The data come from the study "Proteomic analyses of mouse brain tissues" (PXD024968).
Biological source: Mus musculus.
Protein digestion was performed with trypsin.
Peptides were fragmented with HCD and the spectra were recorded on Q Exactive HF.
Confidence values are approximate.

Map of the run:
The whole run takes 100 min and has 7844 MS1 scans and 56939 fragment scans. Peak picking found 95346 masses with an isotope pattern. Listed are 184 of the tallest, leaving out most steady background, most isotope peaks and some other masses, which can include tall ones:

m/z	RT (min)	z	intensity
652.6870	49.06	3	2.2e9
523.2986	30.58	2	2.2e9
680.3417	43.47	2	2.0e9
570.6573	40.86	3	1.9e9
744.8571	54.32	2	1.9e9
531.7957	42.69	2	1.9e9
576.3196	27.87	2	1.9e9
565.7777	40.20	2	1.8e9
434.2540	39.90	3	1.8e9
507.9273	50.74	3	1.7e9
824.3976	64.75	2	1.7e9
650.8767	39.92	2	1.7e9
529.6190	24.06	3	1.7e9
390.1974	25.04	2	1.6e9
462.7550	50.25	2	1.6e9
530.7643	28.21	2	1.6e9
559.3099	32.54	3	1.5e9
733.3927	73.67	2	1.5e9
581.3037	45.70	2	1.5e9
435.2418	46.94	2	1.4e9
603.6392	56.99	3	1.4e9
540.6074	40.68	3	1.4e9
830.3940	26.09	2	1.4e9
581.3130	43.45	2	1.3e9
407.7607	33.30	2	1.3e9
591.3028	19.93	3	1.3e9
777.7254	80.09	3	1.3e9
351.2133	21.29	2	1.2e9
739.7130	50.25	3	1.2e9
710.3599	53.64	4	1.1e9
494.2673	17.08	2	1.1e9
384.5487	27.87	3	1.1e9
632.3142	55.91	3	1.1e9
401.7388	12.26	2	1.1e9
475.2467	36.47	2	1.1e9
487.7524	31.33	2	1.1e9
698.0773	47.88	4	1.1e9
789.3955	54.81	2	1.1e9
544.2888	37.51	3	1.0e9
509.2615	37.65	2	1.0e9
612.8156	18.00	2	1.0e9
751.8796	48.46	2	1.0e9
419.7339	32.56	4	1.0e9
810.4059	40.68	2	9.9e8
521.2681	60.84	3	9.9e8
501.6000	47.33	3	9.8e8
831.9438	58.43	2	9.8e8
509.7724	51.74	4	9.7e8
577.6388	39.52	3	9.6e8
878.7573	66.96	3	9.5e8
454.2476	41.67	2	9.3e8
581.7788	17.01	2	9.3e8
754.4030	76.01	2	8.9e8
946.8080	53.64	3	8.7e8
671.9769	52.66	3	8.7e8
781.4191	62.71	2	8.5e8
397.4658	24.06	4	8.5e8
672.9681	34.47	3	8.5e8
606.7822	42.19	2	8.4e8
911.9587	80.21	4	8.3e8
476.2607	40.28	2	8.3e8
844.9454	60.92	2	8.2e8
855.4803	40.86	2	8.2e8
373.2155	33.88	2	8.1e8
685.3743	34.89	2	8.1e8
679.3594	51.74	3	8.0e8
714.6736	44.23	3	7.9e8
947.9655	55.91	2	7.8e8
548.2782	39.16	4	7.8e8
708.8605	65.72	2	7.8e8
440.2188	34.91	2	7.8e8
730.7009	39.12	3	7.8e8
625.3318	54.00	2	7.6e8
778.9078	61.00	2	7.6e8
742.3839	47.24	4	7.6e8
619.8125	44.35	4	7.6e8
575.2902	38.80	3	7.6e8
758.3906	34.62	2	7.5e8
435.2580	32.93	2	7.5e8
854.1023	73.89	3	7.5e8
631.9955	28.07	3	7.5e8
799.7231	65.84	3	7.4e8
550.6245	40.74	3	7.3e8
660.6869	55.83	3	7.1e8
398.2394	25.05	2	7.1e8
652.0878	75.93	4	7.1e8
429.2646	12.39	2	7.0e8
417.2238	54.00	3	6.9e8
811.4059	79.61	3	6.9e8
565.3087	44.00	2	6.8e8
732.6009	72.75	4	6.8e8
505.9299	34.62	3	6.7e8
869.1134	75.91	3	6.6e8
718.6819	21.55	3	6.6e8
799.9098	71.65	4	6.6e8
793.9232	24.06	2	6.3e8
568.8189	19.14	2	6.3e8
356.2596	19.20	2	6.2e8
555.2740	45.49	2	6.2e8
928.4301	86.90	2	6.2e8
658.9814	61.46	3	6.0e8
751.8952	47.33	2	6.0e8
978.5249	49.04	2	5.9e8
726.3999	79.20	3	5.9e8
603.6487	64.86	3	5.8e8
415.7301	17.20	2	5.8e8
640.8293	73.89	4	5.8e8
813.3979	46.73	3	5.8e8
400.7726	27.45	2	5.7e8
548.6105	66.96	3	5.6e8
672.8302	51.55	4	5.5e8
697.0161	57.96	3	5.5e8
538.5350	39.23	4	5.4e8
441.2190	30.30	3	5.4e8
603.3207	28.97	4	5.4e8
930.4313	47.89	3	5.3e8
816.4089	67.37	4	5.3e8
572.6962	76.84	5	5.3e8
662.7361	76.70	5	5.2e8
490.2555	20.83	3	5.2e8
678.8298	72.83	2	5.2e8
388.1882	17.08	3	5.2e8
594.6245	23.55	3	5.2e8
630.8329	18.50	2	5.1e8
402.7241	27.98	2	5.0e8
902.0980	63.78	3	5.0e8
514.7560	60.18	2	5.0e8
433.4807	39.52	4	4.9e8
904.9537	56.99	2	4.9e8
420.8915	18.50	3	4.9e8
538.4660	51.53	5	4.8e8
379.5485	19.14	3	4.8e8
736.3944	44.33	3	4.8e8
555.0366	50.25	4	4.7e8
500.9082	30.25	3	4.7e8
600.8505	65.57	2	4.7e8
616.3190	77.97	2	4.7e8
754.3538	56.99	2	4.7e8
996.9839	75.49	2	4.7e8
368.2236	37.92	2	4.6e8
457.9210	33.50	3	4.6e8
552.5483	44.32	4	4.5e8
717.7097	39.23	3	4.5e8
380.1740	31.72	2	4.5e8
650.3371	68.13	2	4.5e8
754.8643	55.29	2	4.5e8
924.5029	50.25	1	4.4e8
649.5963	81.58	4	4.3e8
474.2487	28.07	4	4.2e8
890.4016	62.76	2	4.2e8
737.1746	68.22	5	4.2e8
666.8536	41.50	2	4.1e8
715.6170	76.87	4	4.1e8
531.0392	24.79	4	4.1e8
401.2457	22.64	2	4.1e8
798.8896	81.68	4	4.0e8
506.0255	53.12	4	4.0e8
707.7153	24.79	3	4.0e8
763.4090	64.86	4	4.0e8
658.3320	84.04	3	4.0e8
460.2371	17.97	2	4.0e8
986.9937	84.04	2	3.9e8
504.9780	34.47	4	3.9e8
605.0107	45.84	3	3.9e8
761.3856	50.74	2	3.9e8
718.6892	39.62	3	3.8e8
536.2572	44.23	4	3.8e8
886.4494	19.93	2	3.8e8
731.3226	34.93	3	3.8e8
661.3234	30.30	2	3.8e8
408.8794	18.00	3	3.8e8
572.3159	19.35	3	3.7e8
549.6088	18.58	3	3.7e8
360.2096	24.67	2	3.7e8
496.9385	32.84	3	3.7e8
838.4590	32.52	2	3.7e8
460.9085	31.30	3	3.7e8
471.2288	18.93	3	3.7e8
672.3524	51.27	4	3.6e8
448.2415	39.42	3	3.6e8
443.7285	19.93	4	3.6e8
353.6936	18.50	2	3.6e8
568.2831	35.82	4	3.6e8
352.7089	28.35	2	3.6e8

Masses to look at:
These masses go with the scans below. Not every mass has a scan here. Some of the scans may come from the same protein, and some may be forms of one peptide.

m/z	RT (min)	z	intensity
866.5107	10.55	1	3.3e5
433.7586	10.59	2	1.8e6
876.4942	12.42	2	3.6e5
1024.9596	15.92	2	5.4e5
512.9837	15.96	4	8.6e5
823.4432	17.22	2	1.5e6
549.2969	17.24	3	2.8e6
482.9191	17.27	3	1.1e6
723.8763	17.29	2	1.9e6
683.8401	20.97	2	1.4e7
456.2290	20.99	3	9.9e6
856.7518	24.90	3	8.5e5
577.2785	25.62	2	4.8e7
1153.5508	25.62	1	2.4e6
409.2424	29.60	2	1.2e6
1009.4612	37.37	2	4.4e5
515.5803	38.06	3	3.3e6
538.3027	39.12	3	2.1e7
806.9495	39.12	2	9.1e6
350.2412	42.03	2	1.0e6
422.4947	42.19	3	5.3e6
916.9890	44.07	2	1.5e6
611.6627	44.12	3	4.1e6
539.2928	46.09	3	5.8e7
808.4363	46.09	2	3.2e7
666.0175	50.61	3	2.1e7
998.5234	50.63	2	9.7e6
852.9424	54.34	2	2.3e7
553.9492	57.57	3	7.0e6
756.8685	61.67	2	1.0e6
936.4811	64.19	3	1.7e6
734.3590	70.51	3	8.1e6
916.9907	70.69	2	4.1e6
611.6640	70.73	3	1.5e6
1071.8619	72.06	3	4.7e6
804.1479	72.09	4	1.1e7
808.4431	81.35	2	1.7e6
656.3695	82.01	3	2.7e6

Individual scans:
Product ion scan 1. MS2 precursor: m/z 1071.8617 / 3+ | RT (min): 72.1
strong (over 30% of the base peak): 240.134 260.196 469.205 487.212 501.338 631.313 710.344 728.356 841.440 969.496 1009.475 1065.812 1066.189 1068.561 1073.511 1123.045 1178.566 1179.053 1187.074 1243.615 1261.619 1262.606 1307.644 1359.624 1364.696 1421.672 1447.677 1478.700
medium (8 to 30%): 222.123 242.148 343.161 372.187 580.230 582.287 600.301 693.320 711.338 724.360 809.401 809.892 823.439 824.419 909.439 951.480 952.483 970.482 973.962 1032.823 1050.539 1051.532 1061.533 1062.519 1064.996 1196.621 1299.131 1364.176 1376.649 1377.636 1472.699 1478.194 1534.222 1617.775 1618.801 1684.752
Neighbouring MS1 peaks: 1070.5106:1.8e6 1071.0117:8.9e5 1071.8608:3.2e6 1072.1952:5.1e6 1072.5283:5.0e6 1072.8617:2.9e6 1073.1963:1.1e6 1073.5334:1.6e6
Fragment annotation: y22^2 1243.615 | y19^2 1073.511 | y21^2 1187.074 | y20^2 1123.045 | b2-H2O 240.134 | prec-NH3^3 1066.189 | y4 501.338 | y23^2 1307.644 | y21-NH3^2 1178.566 | y26^2 1478.700 | y18^2 1009.475 | y10 1261.619 | b7 841.440 | y25^2 1421.672 | b4-H2O 469.205 | y10^2 631.313 | y2 260.196 | b6 728.356 | y12 1447.677 | y11-NH3 1359.624 | b9 1068.561 | b4 487.212 | b6-H2O 710.344 | b8 969.496 | y14 1617.775 | y23-NH3^2 1299.131 | b7-H2O 823.439 | y24^2 1364.176 | y14^2 809.401 | b5-H2O 582.287 | y19-NH3^2 1064.996 | NDL internal 343.161 | b5 600.301 | y16^2 909.439 | y11 1376.649 | b3 372.187 | b8-NH3 952.483 | y8 1061.533 | b10 1196.621 | y17^2 973.962 | b7-NH3 824.419 | LQ internal 242.148 | b27^2 1534.222 | y12^2 724.360 | b6-NH3 711.338 | b9-NH3 1051.532 | b8-H2O 951.480 | b9-H2O 1050.539
Call: EKNDLQLQVQAEAEGLADAEERC[Carbamidomethyl]DQLIK (confidence 99%)
From: Myosin-2 (Myh2, G3UW82)

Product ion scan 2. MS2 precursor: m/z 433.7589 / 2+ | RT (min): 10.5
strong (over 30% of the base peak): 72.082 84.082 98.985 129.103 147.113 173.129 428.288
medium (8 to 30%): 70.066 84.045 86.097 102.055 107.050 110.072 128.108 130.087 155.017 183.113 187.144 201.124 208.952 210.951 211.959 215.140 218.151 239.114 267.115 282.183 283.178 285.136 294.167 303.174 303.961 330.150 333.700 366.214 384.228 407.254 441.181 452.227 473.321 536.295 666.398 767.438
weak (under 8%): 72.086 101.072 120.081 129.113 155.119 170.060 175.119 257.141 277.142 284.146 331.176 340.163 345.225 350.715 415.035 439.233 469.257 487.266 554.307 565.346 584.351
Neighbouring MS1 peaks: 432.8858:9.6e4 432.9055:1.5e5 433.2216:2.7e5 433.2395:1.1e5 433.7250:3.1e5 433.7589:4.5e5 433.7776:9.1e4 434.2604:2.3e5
Fragment annotation: imm V 72.082 | y4 428.288 | y1-H2O 129.103 | imm K-NH3 84.082 | a2 173.129 | y1 147.113 | y1-NH3 130.087 | imm H 110.072 | imm P 70.066 | b2 201.124 | imm L/I 86.097 | y7^2 384.228 | y2 218.151 | y6 666.398 | TH internal 239.114 | y7 767.438 | y5^2 283.178 | y6^2 333.700 | PLA internal 282.183 | b2-H2O 183.113 | y5 565.346 | b4 439.233 | TTH internal 340.163
Call: VTTHPLAK (confidence 99%)
From: Parkinson disease protein 7 homolog (Park7, Q99LX0)

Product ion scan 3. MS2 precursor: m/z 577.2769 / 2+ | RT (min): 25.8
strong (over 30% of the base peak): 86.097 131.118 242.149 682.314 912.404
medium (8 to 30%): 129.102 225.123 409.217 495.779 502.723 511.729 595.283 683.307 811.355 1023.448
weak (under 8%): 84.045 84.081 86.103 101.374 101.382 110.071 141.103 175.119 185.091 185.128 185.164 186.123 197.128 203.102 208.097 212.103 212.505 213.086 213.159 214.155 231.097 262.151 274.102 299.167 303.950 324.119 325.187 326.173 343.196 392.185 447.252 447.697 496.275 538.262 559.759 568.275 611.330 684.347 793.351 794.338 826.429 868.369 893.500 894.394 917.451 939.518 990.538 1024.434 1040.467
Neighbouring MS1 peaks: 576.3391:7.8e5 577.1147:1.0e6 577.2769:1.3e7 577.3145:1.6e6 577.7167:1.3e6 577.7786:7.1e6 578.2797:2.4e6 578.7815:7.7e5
Fragment annotation: y8 912.404 | imm L/I 86.097 | b2 242.149 | y6 682.314 | b2-NH3 225.123 | y7 811.355 | y5 595.283 | y3 409.217 | y9-H2O^2 511.729 | y1 175.119 | y8-H2O 894.394 | b3 343.196 | y2 262.151 | b3-H2O 325.187 | y7-H2O 793.351 | TE internal 231.097 | TE-H2O internal 213.086 | a2 214.155 | b3-NH3 326.173 | y8-H2O^2 447.697 | prec-H2O^2 568.275 | y9 1040.467 | y4 538.262 | TE-CO internal 203.102 | imm E-H2O 84.045 | ESG internal 274.102
Call: LQTESGEFSR (confidence 99%)
From: Myosin-2 (Myh2, G3UW82)

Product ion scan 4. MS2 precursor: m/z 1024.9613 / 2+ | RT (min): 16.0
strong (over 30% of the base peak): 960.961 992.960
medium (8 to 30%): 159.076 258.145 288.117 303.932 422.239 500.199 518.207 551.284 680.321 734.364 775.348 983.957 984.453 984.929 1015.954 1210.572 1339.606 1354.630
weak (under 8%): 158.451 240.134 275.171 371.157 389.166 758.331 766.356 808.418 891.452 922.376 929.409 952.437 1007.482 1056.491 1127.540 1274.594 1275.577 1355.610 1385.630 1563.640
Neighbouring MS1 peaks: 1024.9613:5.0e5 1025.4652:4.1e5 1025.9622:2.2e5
Fragment annotation: prec-CH4SO^2 992.960 | y4 551.284 | b7 775.348 | y3 422.239 | b5-H2O 500.199 | y2-NH3 258.145 | prec-H2O^2 1015.954 | b5 518.207 | y5 680.321 | b3 288.117 | y10-CH4SO 1210.572 | b2 159.076 | y12-CH4SO^2 734.364 | y7-CH4SO 891.452 | y9 1127.540 | y2 275.171 | y6 808.418 | b8 922.376 | y10 1274.594 | b4-H2O 371.157 | b4 389.166 | y11-H2O 1385.630 | y8 1056.491 | y12^2 766.356 | b7-NH3 758.331
Call: SAETEKEM[Oxidation]ATM[Oxidation]KEEFQK (confidence 99%)
From: Myosin-2 (Myh2, G3UW82) (or a close relative)

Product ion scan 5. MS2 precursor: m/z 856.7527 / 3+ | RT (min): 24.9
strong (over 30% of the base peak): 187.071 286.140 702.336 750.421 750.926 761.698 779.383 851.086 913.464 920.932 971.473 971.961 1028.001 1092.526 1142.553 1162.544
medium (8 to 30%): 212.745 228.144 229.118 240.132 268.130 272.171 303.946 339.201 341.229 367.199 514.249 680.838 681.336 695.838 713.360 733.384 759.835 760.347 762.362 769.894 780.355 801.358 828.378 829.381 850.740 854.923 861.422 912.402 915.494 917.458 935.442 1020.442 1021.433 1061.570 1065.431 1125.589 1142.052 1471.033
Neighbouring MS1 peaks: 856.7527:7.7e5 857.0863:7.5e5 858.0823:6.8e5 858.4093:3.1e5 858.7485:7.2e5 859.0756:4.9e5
Fragment annotation: b3 286.140 | prec-NH3^3 851.086 | y16^2 971.473 | y18^2 1092.526 | y17^2 1028.001 | y19^2 M+1 1142.553 | y15^2 920.932 | b2 187.071 | y7 861.422 | y19^2 1142.052 | b5 514.249 | prec-H2O^3 850.740 | b4-H2O 367.199 | y13^2 828.378 | y12^2 759.835 | b3-H2O 268.130
Call: EGVVEITGKHEERQDEHGYISR (confidence 90%)
From: Heat shock protein beta-1 (Hspb1, P14602)

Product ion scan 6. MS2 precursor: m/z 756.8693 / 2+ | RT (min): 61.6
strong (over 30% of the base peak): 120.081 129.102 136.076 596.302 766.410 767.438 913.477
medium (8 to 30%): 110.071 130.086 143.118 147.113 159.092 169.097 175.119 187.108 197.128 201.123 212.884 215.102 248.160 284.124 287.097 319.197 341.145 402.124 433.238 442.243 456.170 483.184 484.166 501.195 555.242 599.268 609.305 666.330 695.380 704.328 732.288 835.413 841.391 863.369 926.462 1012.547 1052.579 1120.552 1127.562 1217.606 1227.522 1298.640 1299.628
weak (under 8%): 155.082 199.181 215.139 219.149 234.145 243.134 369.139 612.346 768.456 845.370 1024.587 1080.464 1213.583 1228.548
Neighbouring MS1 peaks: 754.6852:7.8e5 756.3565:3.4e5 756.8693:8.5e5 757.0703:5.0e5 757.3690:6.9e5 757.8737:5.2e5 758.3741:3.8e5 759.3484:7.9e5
Fragment annotation: y8 913.477 | y1-H2O 129.102 | y7 766.410 | y5 596.302 | imm Y 136.076 | imm F 120.081 | y1 147.113 | y9 1012.547 | b2 215.102 | y6 695.380 | DGN internal 287.097 | DGND internal 402.124 | b5-NH3 484.166 | y4 433.238 | b5 501.195 | a2 187.108 | y1-NH3 130.086 | y10 1127.562 | y2 248.160 | b5-H2O 483.184 | y12 1298.640 | y3 319.197 | b4-NH3 369.139
Call: VDGNDVFAVYNATK (confidence 99%)
From: 2-oxoisovalerate dehydrogenase subunit alpha, mitochondrial (Bckdha, P50136)

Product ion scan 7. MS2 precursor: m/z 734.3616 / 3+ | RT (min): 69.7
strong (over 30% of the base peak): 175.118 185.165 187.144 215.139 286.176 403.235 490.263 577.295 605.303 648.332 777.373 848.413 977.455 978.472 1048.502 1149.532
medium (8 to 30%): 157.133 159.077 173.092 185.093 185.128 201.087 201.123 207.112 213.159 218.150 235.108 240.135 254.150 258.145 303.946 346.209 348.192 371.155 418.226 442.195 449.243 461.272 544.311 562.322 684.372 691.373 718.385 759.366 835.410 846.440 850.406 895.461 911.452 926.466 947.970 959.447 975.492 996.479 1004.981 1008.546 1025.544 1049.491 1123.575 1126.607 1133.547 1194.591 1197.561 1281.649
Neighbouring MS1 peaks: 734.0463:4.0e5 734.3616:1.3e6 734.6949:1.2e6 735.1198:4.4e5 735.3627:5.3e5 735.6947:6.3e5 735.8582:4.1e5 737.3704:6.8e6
Fragment annotation: a2 187.144 | b2 215.139 | y8 648.332 | y10 848.413 | y7 577.295 | y9 777.373 | y11 977.455 | b3 286.176 | y12 1048.502 | y6 490.263 | y5 403.235 | y13 1149.532 | LA internal 185.128 | AE internal 201.087 | y2-NH3 201.123 | b4 449.243 | LA-CO internal 157.133 | AY internal 235.108 | AY-CO internal 207.112 | y2 218.150 | TA internal 173.092 | b5 562.322 | b5-H2O 544.311 | b6-H2O 691.373 | y11-H2O 959.447 | LAY internal 348.192 | y4 346.209 | AS internal 159.077 | y9-H2O 759.366
Call: TLAYLFSGAQTAEAEASSGGAAK (confidence 99%)
From: Myosin-2 (Myh2, G3UW82)

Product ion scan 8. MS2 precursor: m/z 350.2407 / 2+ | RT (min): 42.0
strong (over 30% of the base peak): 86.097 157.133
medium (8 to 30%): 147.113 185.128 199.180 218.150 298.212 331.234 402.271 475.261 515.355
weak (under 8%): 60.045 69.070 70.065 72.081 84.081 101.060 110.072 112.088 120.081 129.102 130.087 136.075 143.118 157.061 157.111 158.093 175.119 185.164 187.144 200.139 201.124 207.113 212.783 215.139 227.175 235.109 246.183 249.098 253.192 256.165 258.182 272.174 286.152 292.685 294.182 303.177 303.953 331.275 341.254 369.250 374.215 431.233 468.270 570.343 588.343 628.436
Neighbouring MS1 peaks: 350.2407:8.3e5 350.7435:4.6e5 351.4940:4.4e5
Fragment annotation: imm L/I 86.097 | a2 157.133 | LL-CO internal 199.180 | b2 185.128 | y5 515.355 | y2 218.150 | y4 402.271 | y1 147.113 | y3 331.234 | b3 298.212 | y1-H2O 129.102 | imm K-NH3 84.081 | LL internal 227.175 | y1-NH3 130.087 | b4 369.250 | y2-H2O 200.139 | ALA internal 256.165 | a4 341.254 | y5^2 258.182 | y6 628.436 | y2-NH3 201.124
Call: ALLALAK (confidence 95%)
From: Annexin A1 (Anxa1, P10107) (or a close relative)

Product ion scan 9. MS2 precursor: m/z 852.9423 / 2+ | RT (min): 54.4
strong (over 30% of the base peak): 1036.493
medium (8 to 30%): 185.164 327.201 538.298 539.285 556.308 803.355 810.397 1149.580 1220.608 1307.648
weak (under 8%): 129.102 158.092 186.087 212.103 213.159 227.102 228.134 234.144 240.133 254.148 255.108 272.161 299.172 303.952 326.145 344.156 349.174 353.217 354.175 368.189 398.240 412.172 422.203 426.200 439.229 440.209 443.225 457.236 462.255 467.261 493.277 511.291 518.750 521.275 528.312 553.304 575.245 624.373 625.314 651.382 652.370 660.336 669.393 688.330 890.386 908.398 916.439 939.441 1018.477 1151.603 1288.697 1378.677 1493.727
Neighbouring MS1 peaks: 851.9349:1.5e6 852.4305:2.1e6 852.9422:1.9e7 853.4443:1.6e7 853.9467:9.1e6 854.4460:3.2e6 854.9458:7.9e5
Fragment annotation: y9 1036.493 | y10 1149.580 | b6-H2O 538.298 | y12 1307.648 | b6-NH3 539.285 | b3 327.201 | y7 810.397 | a2 185.164 | y11 1220.608 | b6 556.308 | b2 213.159 | PEGQYI internal 688.330 | y2 234.144 | y5 625.314 | y9-H2O 1018.477 | PEGQY internal 575.245 | NA internal 186.087 | NASA internal 344.156 | b4 398.240 | LNA internal 299.172 | y4 462.255 | LN internal 228.134 | b7-NH3 652.370 | y1-H2O 129.102 | b5-H2O 467.261 | y13 1378.677 | y3 349.174 | NA-CO internal 158.092 | b7 669.393 | y9^2 518.750 | SAI internal 272.161 | y8 939.441 | PE internal 227.102 | b7-H2O 651.382 | a6 528.312 | SAI-H2O internal 254.148
Call: VLNASAIPEGQYIDSK (confidence 99%)
From: Myosin-2 (Myh2, G3UW82)

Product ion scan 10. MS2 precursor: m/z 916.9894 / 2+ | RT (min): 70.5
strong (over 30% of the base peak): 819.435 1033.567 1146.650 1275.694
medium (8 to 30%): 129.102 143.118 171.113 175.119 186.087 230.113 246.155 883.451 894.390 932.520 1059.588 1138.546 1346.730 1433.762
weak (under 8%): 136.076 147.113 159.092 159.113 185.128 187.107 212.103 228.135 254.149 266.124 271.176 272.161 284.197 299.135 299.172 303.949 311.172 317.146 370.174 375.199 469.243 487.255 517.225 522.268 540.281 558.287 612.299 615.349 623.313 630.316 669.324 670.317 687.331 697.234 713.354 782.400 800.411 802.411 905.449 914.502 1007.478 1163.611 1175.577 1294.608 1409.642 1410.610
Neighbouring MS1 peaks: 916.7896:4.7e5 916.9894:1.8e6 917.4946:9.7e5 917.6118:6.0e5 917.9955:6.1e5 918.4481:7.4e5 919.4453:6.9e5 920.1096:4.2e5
Fragment annotation: y7 819.435 | y9 1033.567 | y10 1146.650 | y11 1275.694 | y8 932.520 | y12 1346.730 | y13 1433.762 | TQ internal 230.113 | y1 175.119 | b2 171.113 | y2 246.155 | b9-H2O 883.451 | a2 143.118 | b7 687.331 | b5 487.255 | TQS internal 317.146 | y5 623.313 | b6 558.287 | y7-NH3 802.411 | b6-H2O 540.281 | b7-H2O 669.324 | y4 522.268 | TQ-H2O internal 212.103 | y3 375.199 | b3 272.161 | b8-H2O 782.400 | y8-H2O 914.502 | TQS-H2O internal 299.135 | b5-H2O 469.243 | b3-H2O 254.149 | b8 800.411
Call: AVTQSAEITIPVTFEAR (confidence 99%)
From: Heat shock protein beta-1 (Hspb1, P14602)

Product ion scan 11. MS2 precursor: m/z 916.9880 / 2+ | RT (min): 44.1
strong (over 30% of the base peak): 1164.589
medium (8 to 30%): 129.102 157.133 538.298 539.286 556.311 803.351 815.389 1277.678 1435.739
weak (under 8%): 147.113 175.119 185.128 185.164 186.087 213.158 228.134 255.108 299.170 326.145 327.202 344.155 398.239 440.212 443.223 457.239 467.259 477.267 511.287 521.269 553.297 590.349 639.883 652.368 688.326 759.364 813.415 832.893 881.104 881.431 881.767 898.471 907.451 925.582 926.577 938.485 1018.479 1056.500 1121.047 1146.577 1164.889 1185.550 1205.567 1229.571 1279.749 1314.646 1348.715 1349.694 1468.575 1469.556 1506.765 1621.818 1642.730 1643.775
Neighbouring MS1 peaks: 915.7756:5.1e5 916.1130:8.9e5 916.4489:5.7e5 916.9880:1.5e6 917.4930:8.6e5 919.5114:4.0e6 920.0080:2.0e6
Compared with scan 9, the neutral mass is about 128.09 Da heavier. The peaks in common include scan 9's b2, b3, b4 and b6. Shifted by that mass: scan 9's y3 to 477.267 (y4 here), y4 to 590.349 (y5 here), y7 to 938.485 (y8 here), y9 to 1164.589 (y10 here), y10 to 1277.678 (y11 here).
Fragment annotation: y10 1164.589 | y1-H2O 129.102 | y11 1277.678 | b6-H2O 538.298 | b6 556.311 | AI-CO internal 157.133 | y13 1435.739 | b6-NH3 539.286 | y12 1348.715 | b3 327.202 | AI internal 185.128 | y8 938.485 | b2 213.158 | a2 185.164 | NASA internal 344.155 | b7-NH3 652.368 | b5-H2O 467.259 | y10-H2O 1146.577 | y1 147.113 | LN internal 228.134 | LNA internal 299.170 | y4 477.267 | b4 398.239 | y14 1506.765 | NA internal 186.087 | y5 590.349 | PEGQYI internal 688.326
Call: VLNASAIPEGQYIDSKK (confidence 99%)
From: Myosin-2 (Myh2, G3UW82)

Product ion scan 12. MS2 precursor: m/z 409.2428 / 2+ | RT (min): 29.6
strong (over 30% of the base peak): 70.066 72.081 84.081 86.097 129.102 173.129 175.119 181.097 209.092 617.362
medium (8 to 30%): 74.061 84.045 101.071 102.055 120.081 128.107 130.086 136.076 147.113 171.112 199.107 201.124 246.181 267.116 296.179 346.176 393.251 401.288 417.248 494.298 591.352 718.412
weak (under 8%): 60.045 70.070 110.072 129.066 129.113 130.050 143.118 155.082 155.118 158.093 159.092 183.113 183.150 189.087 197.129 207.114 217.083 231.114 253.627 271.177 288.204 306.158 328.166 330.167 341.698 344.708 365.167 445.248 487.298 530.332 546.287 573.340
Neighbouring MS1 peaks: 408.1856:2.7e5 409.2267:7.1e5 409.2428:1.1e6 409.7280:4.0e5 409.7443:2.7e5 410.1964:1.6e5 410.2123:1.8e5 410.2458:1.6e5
Fragment annotation: imm V 72.081 | imm L/I 86.097 | a2 173.129 | y5 617.362 | y1 175.119 | b2 201.124 | imm E 102.055 | imm E-H2O 84.045 | y6 718.412 | imm T 74.061 | y3 401.288 | b2-H2O 183.113 | y4 530.332 | SEL internal 330.167 | y2 288.204 | imm R 129.113 | y2-NH3 271.177 | imm S 60.045 | y1-NH3 158.093
Call: VTSELLR (confidence 95%)
From: Xaa-Pro aminopeptidase 1 (Xpnpep1, Q6P1B1)

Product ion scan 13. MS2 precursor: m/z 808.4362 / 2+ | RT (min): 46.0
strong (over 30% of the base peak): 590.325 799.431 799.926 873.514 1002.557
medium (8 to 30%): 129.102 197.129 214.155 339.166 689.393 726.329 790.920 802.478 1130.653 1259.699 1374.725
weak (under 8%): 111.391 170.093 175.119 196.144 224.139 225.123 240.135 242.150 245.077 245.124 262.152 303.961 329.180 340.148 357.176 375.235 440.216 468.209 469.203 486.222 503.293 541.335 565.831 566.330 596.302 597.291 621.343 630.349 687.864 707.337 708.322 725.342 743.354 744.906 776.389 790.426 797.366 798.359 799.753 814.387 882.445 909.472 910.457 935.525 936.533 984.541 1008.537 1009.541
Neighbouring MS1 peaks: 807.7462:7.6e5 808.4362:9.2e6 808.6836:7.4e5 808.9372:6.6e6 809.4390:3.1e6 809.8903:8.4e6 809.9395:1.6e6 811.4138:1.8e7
Fragment annotation: prec-NH3^2 799.926 | y9 1002.557 | prec-H2O^2 799.431 | y8 873.514 | y5 590.325 | y6 689.393 | y7 802.478 | y12 1374.725 | y10 1130.653 | b6-NH3 726.329 | a2 214.155 | y11 1259.699 | b3-H2O 339.166 | y11^2 630.349 | b3-NH3 340.148 | DE internal 245.077 | y2 262.152 | b4-H2O 468.209 | y1 175.119 | b2 242.150 | b7-NH3 797.366 | b5-H2O 596.302 | b2-NH3 225.123 | y12^2 687.864 | b3 357.176 | y10^2 M+1 566.330 | b2-H2O 224.139 | y10^2 565.831 | y3 375.235 | b4 486.222 | b5-NH3 597.291 | y9-H2O 984.541 | b6 743.354 | b7 814.387 | y4 503.293 | b8-NH3 910.457 | b8-H2O 909.472 | y11-H2O^2 621.343 | b6-H2O 725.342 | b9-H2O 1008.537 | a3 329.180 | y2-NH3 245.124
Call: QLDEKEALVSQLSR (confidence 99%)
From: Myosin-2 (Myh2, G3UW82)

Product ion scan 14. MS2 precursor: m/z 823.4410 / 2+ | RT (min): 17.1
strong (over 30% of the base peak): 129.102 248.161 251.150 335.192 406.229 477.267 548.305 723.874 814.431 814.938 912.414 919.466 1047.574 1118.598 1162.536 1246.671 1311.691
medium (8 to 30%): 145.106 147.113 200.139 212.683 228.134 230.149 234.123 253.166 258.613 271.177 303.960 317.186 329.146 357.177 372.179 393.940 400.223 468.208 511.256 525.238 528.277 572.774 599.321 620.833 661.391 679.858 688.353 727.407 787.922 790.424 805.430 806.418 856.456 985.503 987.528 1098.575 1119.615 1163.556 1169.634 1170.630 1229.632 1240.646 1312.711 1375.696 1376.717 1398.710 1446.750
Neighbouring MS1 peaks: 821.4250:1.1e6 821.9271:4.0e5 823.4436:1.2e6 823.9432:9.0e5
Fragment annotation: y1-H2O 129.102 | y3 335.192 | y11 1118.598 | y9 919.466 | y14^2 723.874 | y4 406.229 | y5 477.267 | y10 1047.574 | prec-NH3^2 814.938 | y6 548.305 | y2 248.161 | b13 1311.691 | prec-H2O^2 814.431 | y12 1246.671 | b10 1098.575 | b2 200.139 | b6 599.321 | b12 1240.646 | y1 147.113 | y8 790.424 | y14 1446.750 | b4 400.223 | y13 1375.696 | y7 661.391 | y15^2 787.922 | b7 727.407 | b5-NH3 511.256 | b3 271.177 | b3-H2O 253.166 | b14 1398.710 | b5 528.277 | b9 985.503 | y12-NH3 1229.632 | b8 856.456 | b11 M+1 1170.630 | b11 1169.634 | EEI internal 372.179 | y2-H2O 230.149 | y13^2 688.353 | y3-H2O 317.186 | b12^2 620.833 | AEQ internal 329.146
Call: AKAEQAKEEIAAASTK (confidence 99%)
From: Triadin (Trdn, E9Q9K5)

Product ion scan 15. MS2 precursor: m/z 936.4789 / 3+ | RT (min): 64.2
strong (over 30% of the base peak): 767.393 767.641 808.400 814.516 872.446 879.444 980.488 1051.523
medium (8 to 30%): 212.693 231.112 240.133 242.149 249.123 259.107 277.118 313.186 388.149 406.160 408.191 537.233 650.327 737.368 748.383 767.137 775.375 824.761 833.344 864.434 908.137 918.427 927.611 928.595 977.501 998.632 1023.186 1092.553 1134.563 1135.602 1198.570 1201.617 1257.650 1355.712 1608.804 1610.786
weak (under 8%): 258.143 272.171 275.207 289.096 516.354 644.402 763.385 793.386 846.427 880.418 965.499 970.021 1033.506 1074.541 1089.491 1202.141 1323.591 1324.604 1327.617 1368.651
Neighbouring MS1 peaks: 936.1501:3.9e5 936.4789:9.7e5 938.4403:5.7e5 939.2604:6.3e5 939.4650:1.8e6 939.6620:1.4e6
Fragment annotation: y7 814.516 | a2 249.123 | y8 927.611 | b2 277.118 | y9 998.632 | y20^2 1135.602 | b3 406.160 | b2-H2O 259.107 | b3-H2O 388.149 | QAI internal 313.186 | AIG internal 242.149 | b7-H2O 833.344 | y4 516.354 | y2 275.207 | y5 644.402 | y17-NH3^2 970.021
Call: EFEMSNLQSKIEDEQAIGIQLQKK isolated at M+1 (confidence 80%); or something else (confidence 20%)
From: Myosin-2 (Myh2, G3UW82), if the peptide is right

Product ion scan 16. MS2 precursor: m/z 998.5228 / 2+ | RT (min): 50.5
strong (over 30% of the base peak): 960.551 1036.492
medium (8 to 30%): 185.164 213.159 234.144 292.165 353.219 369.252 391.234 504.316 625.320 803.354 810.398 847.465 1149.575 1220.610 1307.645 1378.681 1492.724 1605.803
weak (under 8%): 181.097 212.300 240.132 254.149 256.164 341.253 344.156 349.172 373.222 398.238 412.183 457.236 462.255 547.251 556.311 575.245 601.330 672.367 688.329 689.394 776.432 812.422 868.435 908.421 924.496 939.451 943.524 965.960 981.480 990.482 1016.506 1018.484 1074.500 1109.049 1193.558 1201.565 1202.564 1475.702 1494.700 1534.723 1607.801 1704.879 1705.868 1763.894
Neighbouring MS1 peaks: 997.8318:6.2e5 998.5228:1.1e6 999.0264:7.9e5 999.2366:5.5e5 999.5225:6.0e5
Against scan 9, the neutral mass is about 291.16 Da heavier. The peaks in common include that scan's y4, y5, y7, y9, y10, y11, y12 and y13. Moved by the same mass: scan 9's b2 to 504.316 (b4 here), b4 to 689.394 (b6 here), b6 to 847.465 (b8 here), b7 to 960.551 (b9 here).
Fragment annotation: y9 1036.492 | b9 960.551 | y12 1307.645 | b2 292.165 | b3 391.234 | VL internal 213.159 | y14 1492.724 | y10 1149.575 | VL-CO internal 185.164 | y13 1378.681 | y2 234.144 | y11 1220.610 | y15 1605.803 | y7 810.398 | b4 504.316 | b8 847.465 | y5 625.320 | PEGQYI internal 688.329 | y3 349.172 | y9-H2O 1018.484 | b6 689.394 | b9-NH3 943.524 | y16 M+1 1705.868 | y16 1704.879 | b3-H2O 373.222 | b6-NH3 672.367 | KVL internal 341.253 | b7 776.432 | PEGQ internal 412.183 | NASA internal 344.156 | y4 462.255 | PEGQY internal 575.245 | VLNA internal 398.238 | y14-NH3 1475.702 | b5-NH3 601.330
Call: YKVLNASAIPEGQYIDSK (confidence 99%)
From: Myosin-2 (Myh2, G3UW82)

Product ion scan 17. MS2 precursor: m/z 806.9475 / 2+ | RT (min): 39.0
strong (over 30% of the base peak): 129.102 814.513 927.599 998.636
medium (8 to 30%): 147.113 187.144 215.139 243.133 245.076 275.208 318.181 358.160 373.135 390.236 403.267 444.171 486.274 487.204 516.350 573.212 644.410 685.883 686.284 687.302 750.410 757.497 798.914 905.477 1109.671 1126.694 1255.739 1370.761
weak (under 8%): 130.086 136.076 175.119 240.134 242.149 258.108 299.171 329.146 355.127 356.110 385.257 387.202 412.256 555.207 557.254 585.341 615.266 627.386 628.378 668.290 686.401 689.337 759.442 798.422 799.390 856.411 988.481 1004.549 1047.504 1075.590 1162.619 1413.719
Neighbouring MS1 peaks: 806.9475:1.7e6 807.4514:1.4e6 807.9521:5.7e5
Fragment annotation: y7 814.513 | y8 927.599 | y9 998.636 | y1-H2O 129.102 | a2 215.139 | b3 358.160 | b2 243.133 | y5 644.410 | y12 1370.761 | y4 516.350 | DEQ internal 373.135 | DEQA internal 444.171 | ED internal 245.076 | y2 275.208 | y10 1126.694 | y10-NH3 1109.671 | y12^2 685.883 | y3 403.267 | y6 757.497 | y1 147.113 | y11 1255.739 | y13^2 750.410 | b4 487.204 | b7 799.390 | y11^2 628.378 | GIQ internal 299.171 | b5 615.266 | EQ internal 258.108 | IQ internal 242.149 | b6-H2O 668.290 | DEQ-H2O internal 355.127 | b8 856.411 | y5-NH3 627.386 | EQA internal 329.146 | y3-H2O 385.257 | y1-NH3 130.086 | IGIQ internal 412.256
Call: IEDEQAIGIQLQKK (confidence 99%)
From: Myosin-2 (Myh2, G3UW82)

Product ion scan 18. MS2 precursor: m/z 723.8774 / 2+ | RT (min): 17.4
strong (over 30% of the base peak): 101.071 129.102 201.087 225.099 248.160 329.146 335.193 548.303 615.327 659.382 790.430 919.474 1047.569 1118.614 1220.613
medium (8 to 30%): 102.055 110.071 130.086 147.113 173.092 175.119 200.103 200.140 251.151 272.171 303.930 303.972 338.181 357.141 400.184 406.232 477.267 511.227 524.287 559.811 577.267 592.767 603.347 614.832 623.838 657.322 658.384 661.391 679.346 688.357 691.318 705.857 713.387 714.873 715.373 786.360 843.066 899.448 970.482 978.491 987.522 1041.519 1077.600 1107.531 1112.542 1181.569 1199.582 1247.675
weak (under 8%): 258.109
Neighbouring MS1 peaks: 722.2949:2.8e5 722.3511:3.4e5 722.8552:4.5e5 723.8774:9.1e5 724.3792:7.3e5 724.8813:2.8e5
Compared with scan 14, the neutral mass is about 199.13 Da lighter. The peaks in common include that scan's y5, y6, y7, y8, y9, y10, y11 and y13^2. Moved by the same mass: that scan's b5 to 329.146 (b3 here), b6 to 400.184 (b4 here), b8 to 657.322 (b6 here), b9 to 786.360 (b7 here), b10 to 899.448 (b8 here).
Fragment annotation: y9 919.474 | y1-H2O 129.102 | b3 329.146 | y10 1047.569 | y12-NH3^2 615.327 | y11 1118.614 | imm Q 101.071 | y8 790.430 | b2 201.087 | y3 335.193 | y6 548.303 | y2 248.160 | y4 406.232 | y12^2 623.838 | a2 173.092 | y1 147.113 | y12-H2O^2 614.832 | b4 400.184 | y5 477.267 | b6 657.322 | y1-NH3 130.086 | QA internal 200.103 | y7 661.391 | b9 970.482 | y10^2 524.287 | prec-H2O^2 714.873 | b12-H2O 1181.569 | b7 786.360 | AK internal 200.140 | imm E 102.055 | y13^2 688.357 | b12 1199.582 | b8 899.448 | y11^2 559.811 | b10 1041.519 | y13-H2O^2 679.346 | EQ internal 258.109
Call: AEQAKEEIAAASTK (confidence 99%)
From: Triadin (Trdn, E9Q9K5)

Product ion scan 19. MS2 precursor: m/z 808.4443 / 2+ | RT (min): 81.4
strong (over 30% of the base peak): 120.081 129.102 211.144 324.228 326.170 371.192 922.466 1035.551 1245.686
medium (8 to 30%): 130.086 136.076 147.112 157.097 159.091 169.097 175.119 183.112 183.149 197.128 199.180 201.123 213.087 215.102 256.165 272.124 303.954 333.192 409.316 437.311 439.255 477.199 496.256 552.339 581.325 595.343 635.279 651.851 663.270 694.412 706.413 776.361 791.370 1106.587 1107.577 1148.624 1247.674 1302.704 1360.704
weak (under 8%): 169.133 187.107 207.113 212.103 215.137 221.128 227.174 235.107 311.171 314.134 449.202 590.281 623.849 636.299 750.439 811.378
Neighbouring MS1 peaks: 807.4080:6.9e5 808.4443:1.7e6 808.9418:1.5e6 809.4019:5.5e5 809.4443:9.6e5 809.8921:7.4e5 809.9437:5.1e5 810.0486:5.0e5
Fragment annotation: y7 922.466 | y10 1245.686 | PL internal 211.144 | y8 1035.551 | b4 371.192 | a2 129.102 | PLI internal 324.228 | DPL internal 326.170 | b2 157.097 | DPLI internal 439.255 | PL-CO internal 183.149 | GVD internal 272.124 | imm Y 136.076 | y9 1148.624 | b3 256.165 | y11 1360.704 | imm W 159.091 | y1 147.112 | y3 496.256 | PLII internal 437.311 | y1-NH3 130.086 | y2 333.192 | VD internal 215.102 | b7 694.412 | b6 581.325 | y6-H2O 791.370 | PTDY internal 477.199 | LI-CO internal 199.180 | DP internal 213.087 | PTD internal 314.134 | LI internal 227.174 | VD-CO internal 187.107
Call: VGVDPLIIPTDYWK (confidence 90%)
From: Xaa-Pro aminopeptidase 1 (Xpnpep1, Q6P1B1)

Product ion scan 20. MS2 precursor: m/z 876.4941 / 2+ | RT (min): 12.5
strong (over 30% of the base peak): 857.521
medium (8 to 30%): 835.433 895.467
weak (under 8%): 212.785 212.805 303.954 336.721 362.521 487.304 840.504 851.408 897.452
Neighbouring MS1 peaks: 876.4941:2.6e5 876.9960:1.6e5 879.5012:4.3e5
Fragment annotation: nothing assigned
Call: no reliable match

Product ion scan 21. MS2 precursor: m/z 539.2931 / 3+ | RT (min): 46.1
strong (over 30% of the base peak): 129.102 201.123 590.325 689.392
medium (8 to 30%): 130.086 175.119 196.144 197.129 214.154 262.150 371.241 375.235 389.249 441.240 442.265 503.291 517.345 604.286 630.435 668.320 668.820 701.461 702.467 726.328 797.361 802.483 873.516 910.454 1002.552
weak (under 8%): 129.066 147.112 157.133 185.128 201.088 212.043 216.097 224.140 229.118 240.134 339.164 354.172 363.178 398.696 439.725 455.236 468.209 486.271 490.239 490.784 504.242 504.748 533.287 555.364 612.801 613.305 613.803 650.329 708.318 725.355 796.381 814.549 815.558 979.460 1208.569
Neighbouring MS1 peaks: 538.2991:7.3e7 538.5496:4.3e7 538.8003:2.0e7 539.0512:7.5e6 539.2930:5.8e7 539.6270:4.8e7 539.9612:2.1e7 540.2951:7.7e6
Same neutral mass as scan 13, in a different charge state and at about the same time. Recurring here: scan 13's y2, y3, y4, y5, y6, y7, y8 and y9.
Fragment annotation: y5 590.325 | y6 689.392 | LS internal 201.123 | y3 375.235 | y4 503.291 | b7-NH3 797.361 | b8-NH3 910.454 | y7 802.483 | y1 175.119 | y2 262.150 | y8 873.516 | a2 214.154 | y9 1002.552 | KEAL internal 442.265 | b6-NH3 726.328 | SQ internal 216.097 | b7-H2O^2 398.696 | b4-H2O 468.209 | b11-NH3^2 M+2 613.803 | b11-NH3^2 M+1 613.305 | y4-NH3 486.271 | b3-H2O 339.164 | AL internal 185.128 | EA internal 201.088 | LD internal 229.118 | b7-H2O 796.381 | b6-H2O^2 363.178 | prec-H2O^3 533.287 | b11-NH3^2 612.801 | AL-CO internal 157.133 | b8-H2O^2 455.236 | b2-H2O 224.140
Call: QLDEKEALVSQLSR (confidence 99%)
From: Myosin-2 (Myh2, G3UW82)

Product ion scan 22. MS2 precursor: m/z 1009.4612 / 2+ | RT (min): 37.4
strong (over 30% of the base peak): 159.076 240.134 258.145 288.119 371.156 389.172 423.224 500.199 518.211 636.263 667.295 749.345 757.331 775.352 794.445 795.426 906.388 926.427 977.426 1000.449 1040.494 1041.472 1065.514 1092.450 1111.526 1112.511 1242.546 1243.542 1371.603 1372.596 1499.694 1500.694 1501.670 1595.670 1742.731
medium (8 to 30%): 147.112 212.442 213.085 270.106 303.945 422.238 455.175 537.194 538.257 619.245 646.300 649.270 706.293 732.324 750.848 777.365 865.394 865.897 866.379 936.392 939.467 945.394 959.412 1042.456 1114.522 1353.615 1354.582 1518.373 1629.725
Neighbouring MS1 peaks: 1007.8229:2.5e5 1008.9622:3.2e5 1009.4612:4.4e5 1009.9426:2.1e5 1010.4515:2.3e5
Against scan 4, the neutral mass is about 31.00 Da lighter. Shared peaks include scan 4's b2, b3, b4, b5 and b7. Shifted by that mass, divided by the ion's charge: scan 4's y12^2 to 750.848.
Fragment annotation: y11 1372.596 | b7 775.352 | y10 1243.542 | y3 423.224 | b5 518.211 | prec-H2O^2 1000.449 | y12 1500.694 | b14 1595.670 | y9 1112.511 | b3 288.119 | y2-H2O 258.145 | b2 159.076 | y8 1041.472 | b7-H2O 757.331 | b8 906.388 | b5-H2O 500.199 | b9 977.426 | b4 389.172 | b4-H2O 371.156 | b15 1742.731 | y14^2 865.897 | y13 1629.725 | y11-H2O 1354.582 | y12^2 750.848 | b6 646.300 | b16^2 936.392 | b9-H2O 959.412 | b3-H2O 270.106 | y1 147.112
Call: SAETEKEMATMKEEFQ[Deamidated]K (confidence 95%)
From: Myosin-2 (Myh2, G3UW82) (or a close relative)

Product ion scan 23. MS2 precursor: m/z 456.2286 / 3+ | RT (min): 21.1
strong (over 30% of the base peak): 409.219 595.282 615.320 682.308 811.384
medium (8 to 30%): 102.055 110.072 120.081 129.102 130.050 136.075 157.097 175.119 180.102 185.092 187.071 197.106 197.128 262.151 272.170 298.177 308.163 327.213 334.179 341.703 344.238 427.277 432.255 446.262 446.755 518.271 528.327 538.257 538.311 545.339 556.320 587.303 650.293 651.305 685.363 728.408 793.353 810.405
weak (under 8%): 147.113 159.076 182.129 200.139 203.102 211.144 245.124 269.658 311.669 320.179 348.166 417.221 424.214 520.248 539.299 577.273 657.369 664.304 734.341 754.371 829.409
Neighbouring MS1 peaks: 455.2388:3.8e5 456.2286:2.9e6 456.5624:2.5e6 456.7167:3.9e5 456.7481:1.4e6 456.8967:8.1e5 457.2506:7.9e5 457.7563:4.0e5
Compared with scan 3, this peptide measures about 213.12 Da heavier. The peaks in common include scan 3's y1, y2, y3, y4, y5 and y6. Moved by the same mass: scan 3's b3 to 556.320 (b5 here).
Fragment annotation: y6 682.308 | y3 409.219 | y5 595.282 | imm E 102.055 | y1 175.119 | b5 556.320 | b6 685.363 | y2 262.151 | imm F 120.081 | b5-H2O 538.311 | b2-NH3 197.106 | y7-H2O 793.353 | y4 538.257 | GE internal 187.071 | a5 528.327 | b6-H2O^2 334.179 | b3 327.213 | b5-NH3 539.299 | a6 657.369 | b7-H2O 754.371 | y6-H2O 664.304 | y10^2 577.273 | b5-H2O^2 269.658 | b8 829.409 | y4-H2O 520.248 | GE-CO internal 159.076 | y2-NH3 245.124
Call: GRLQTESGEFSR (confidence 99%)
From: Myosin-2 (Myh2, G3UW82)

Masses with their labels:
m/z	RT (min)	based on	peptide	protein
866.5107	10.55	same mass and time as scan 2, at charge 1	VTTHPLAK	Park7
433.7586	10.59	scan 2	VTTHPLAK	Park7
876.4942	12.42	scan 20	unknown	-
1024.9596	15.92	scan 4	SAETEKEM[Oxidation]ATM[Oxidation]KEEFQK	Myh2 (or a close relative)
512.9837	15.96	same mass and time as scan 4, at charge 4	SAETEKEM[Oxidation]ATM[Oxidation]KEEFQK	Myh2 (or a close relative)
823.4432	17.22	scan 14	AKAEQAKEEIAAASTK	Trdn
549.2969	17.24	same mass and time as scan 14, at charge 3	AKAEQAKEEIAAASTK	Trdn
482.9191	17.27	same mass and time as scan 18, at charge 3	AEQAKEEIAAASTK	Trdn
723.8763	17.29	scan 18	AEQAKEEIAAASTK	Trdn
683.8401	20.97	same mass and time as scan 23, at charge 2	GRLQTESGEFSR	Myh2
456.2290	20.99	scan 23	GRLQTESGEFSR	Myh2
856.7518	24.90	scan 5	EGVVEITGKHEERQDEHGYISR	Hspb1
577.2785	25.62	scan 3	LQTESGEFSR	Myh2
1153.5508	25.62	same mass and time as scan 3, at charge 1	LQTESGEFSR	Myh2
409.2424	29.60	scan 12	VTSELLR	Xpnpep1
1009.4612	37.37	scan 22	SAETEKEMATMKEEFQ[Deamidated]K	Myh2 (or a close relative)
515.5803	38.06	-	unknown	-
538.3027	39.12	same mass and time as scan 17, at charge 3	IEDEQAIGIQLQKK	Myh2
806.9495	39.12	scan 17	IEDEQAIGIQLQKK	Myh2
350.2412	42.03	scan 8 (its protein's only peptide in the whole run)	ALLALAK	Anxa1 (or a close relative) (rests on one peptide)
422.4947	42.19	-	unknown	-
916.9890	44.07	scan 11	VLNASAIPEGQYIDSKK	Myh2
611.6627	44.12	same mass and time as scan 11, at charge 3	VLNASAIPEGQYIDSKK	Myh2
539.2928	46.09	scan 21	QLDEKEALVSQLSR	Myh2
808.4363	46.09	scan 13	QLDEKEALVSQLSR	Myh2
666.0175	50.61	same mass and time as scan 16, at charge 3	YKVLNASAIPEGQYIDSK	Myh2
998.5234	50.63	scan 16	YKVLNASAIPEGQYIDSK	Myh2
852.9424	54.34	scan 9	VLNASAIPEGQYIDSK	Myh2
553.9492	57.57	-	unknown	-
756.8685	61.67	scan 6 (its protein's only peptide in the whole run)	VDGNDVFAVYNATK	Bckdha (rests on one peptide)
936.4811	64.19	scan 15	EFEMSNLQSKIEDEQAIGIQLQKK isolated at M+1 (uncertain)	Myh2, if the peptide is right
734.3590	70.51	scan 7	TLAYLFSGAQTAEAEASSGGAAK	Myh2
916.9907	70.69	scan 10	AVTQSAEITIPVTFEAR	Hspb1
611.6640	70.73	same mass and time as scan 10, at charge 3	AVTQSAEITIPVTFEAR	Hspb1
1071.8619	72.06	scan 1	EKNDLQLQVQAEAEGLADAEERC[Carbamidomethyl]DQLIK	Myh2
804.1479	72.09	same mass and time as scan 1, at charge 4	EKNDLQLQVQAEAEGLADAEERC[Carbamidomethyl]DQLIK	Myh2
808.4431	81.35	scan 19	VGVDPLIIPTDYWK	Xpnpep1
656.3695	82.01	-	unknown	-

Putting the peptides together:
- Scans 1, 3, 4, 7, 9, 11, 13, 16, 17, 21, 22 and 23: 10 peptides of Myosin-2 (Myh2, G3UW82). These scans cover residues 619-641, 729-747, 849-865, 890-917, 1101-1114 and 1285-1310 of its 1942 residues. 1 of the peptides could also come from a close relative. Scan 15 may belong here too.
- Scans 5 and 10: 2 peptides of Heat shock protein beta-1 (Hspb1, P14602). These scans cover residues 119-140 and 176-192 of its 209 residues.
- Scans 12 and 19: 2 peptides of Xaa-Pro aminopeptidase 1 (Xpnpep1, Q6P1B1). These scans cover residues 5-11 and 117-130 of its 623 residues.
- Scans 14 and 18: 2 peptides of Triadin (Trdn, E9Q9K5). These scans cover residues 418-433 of its 693 residues.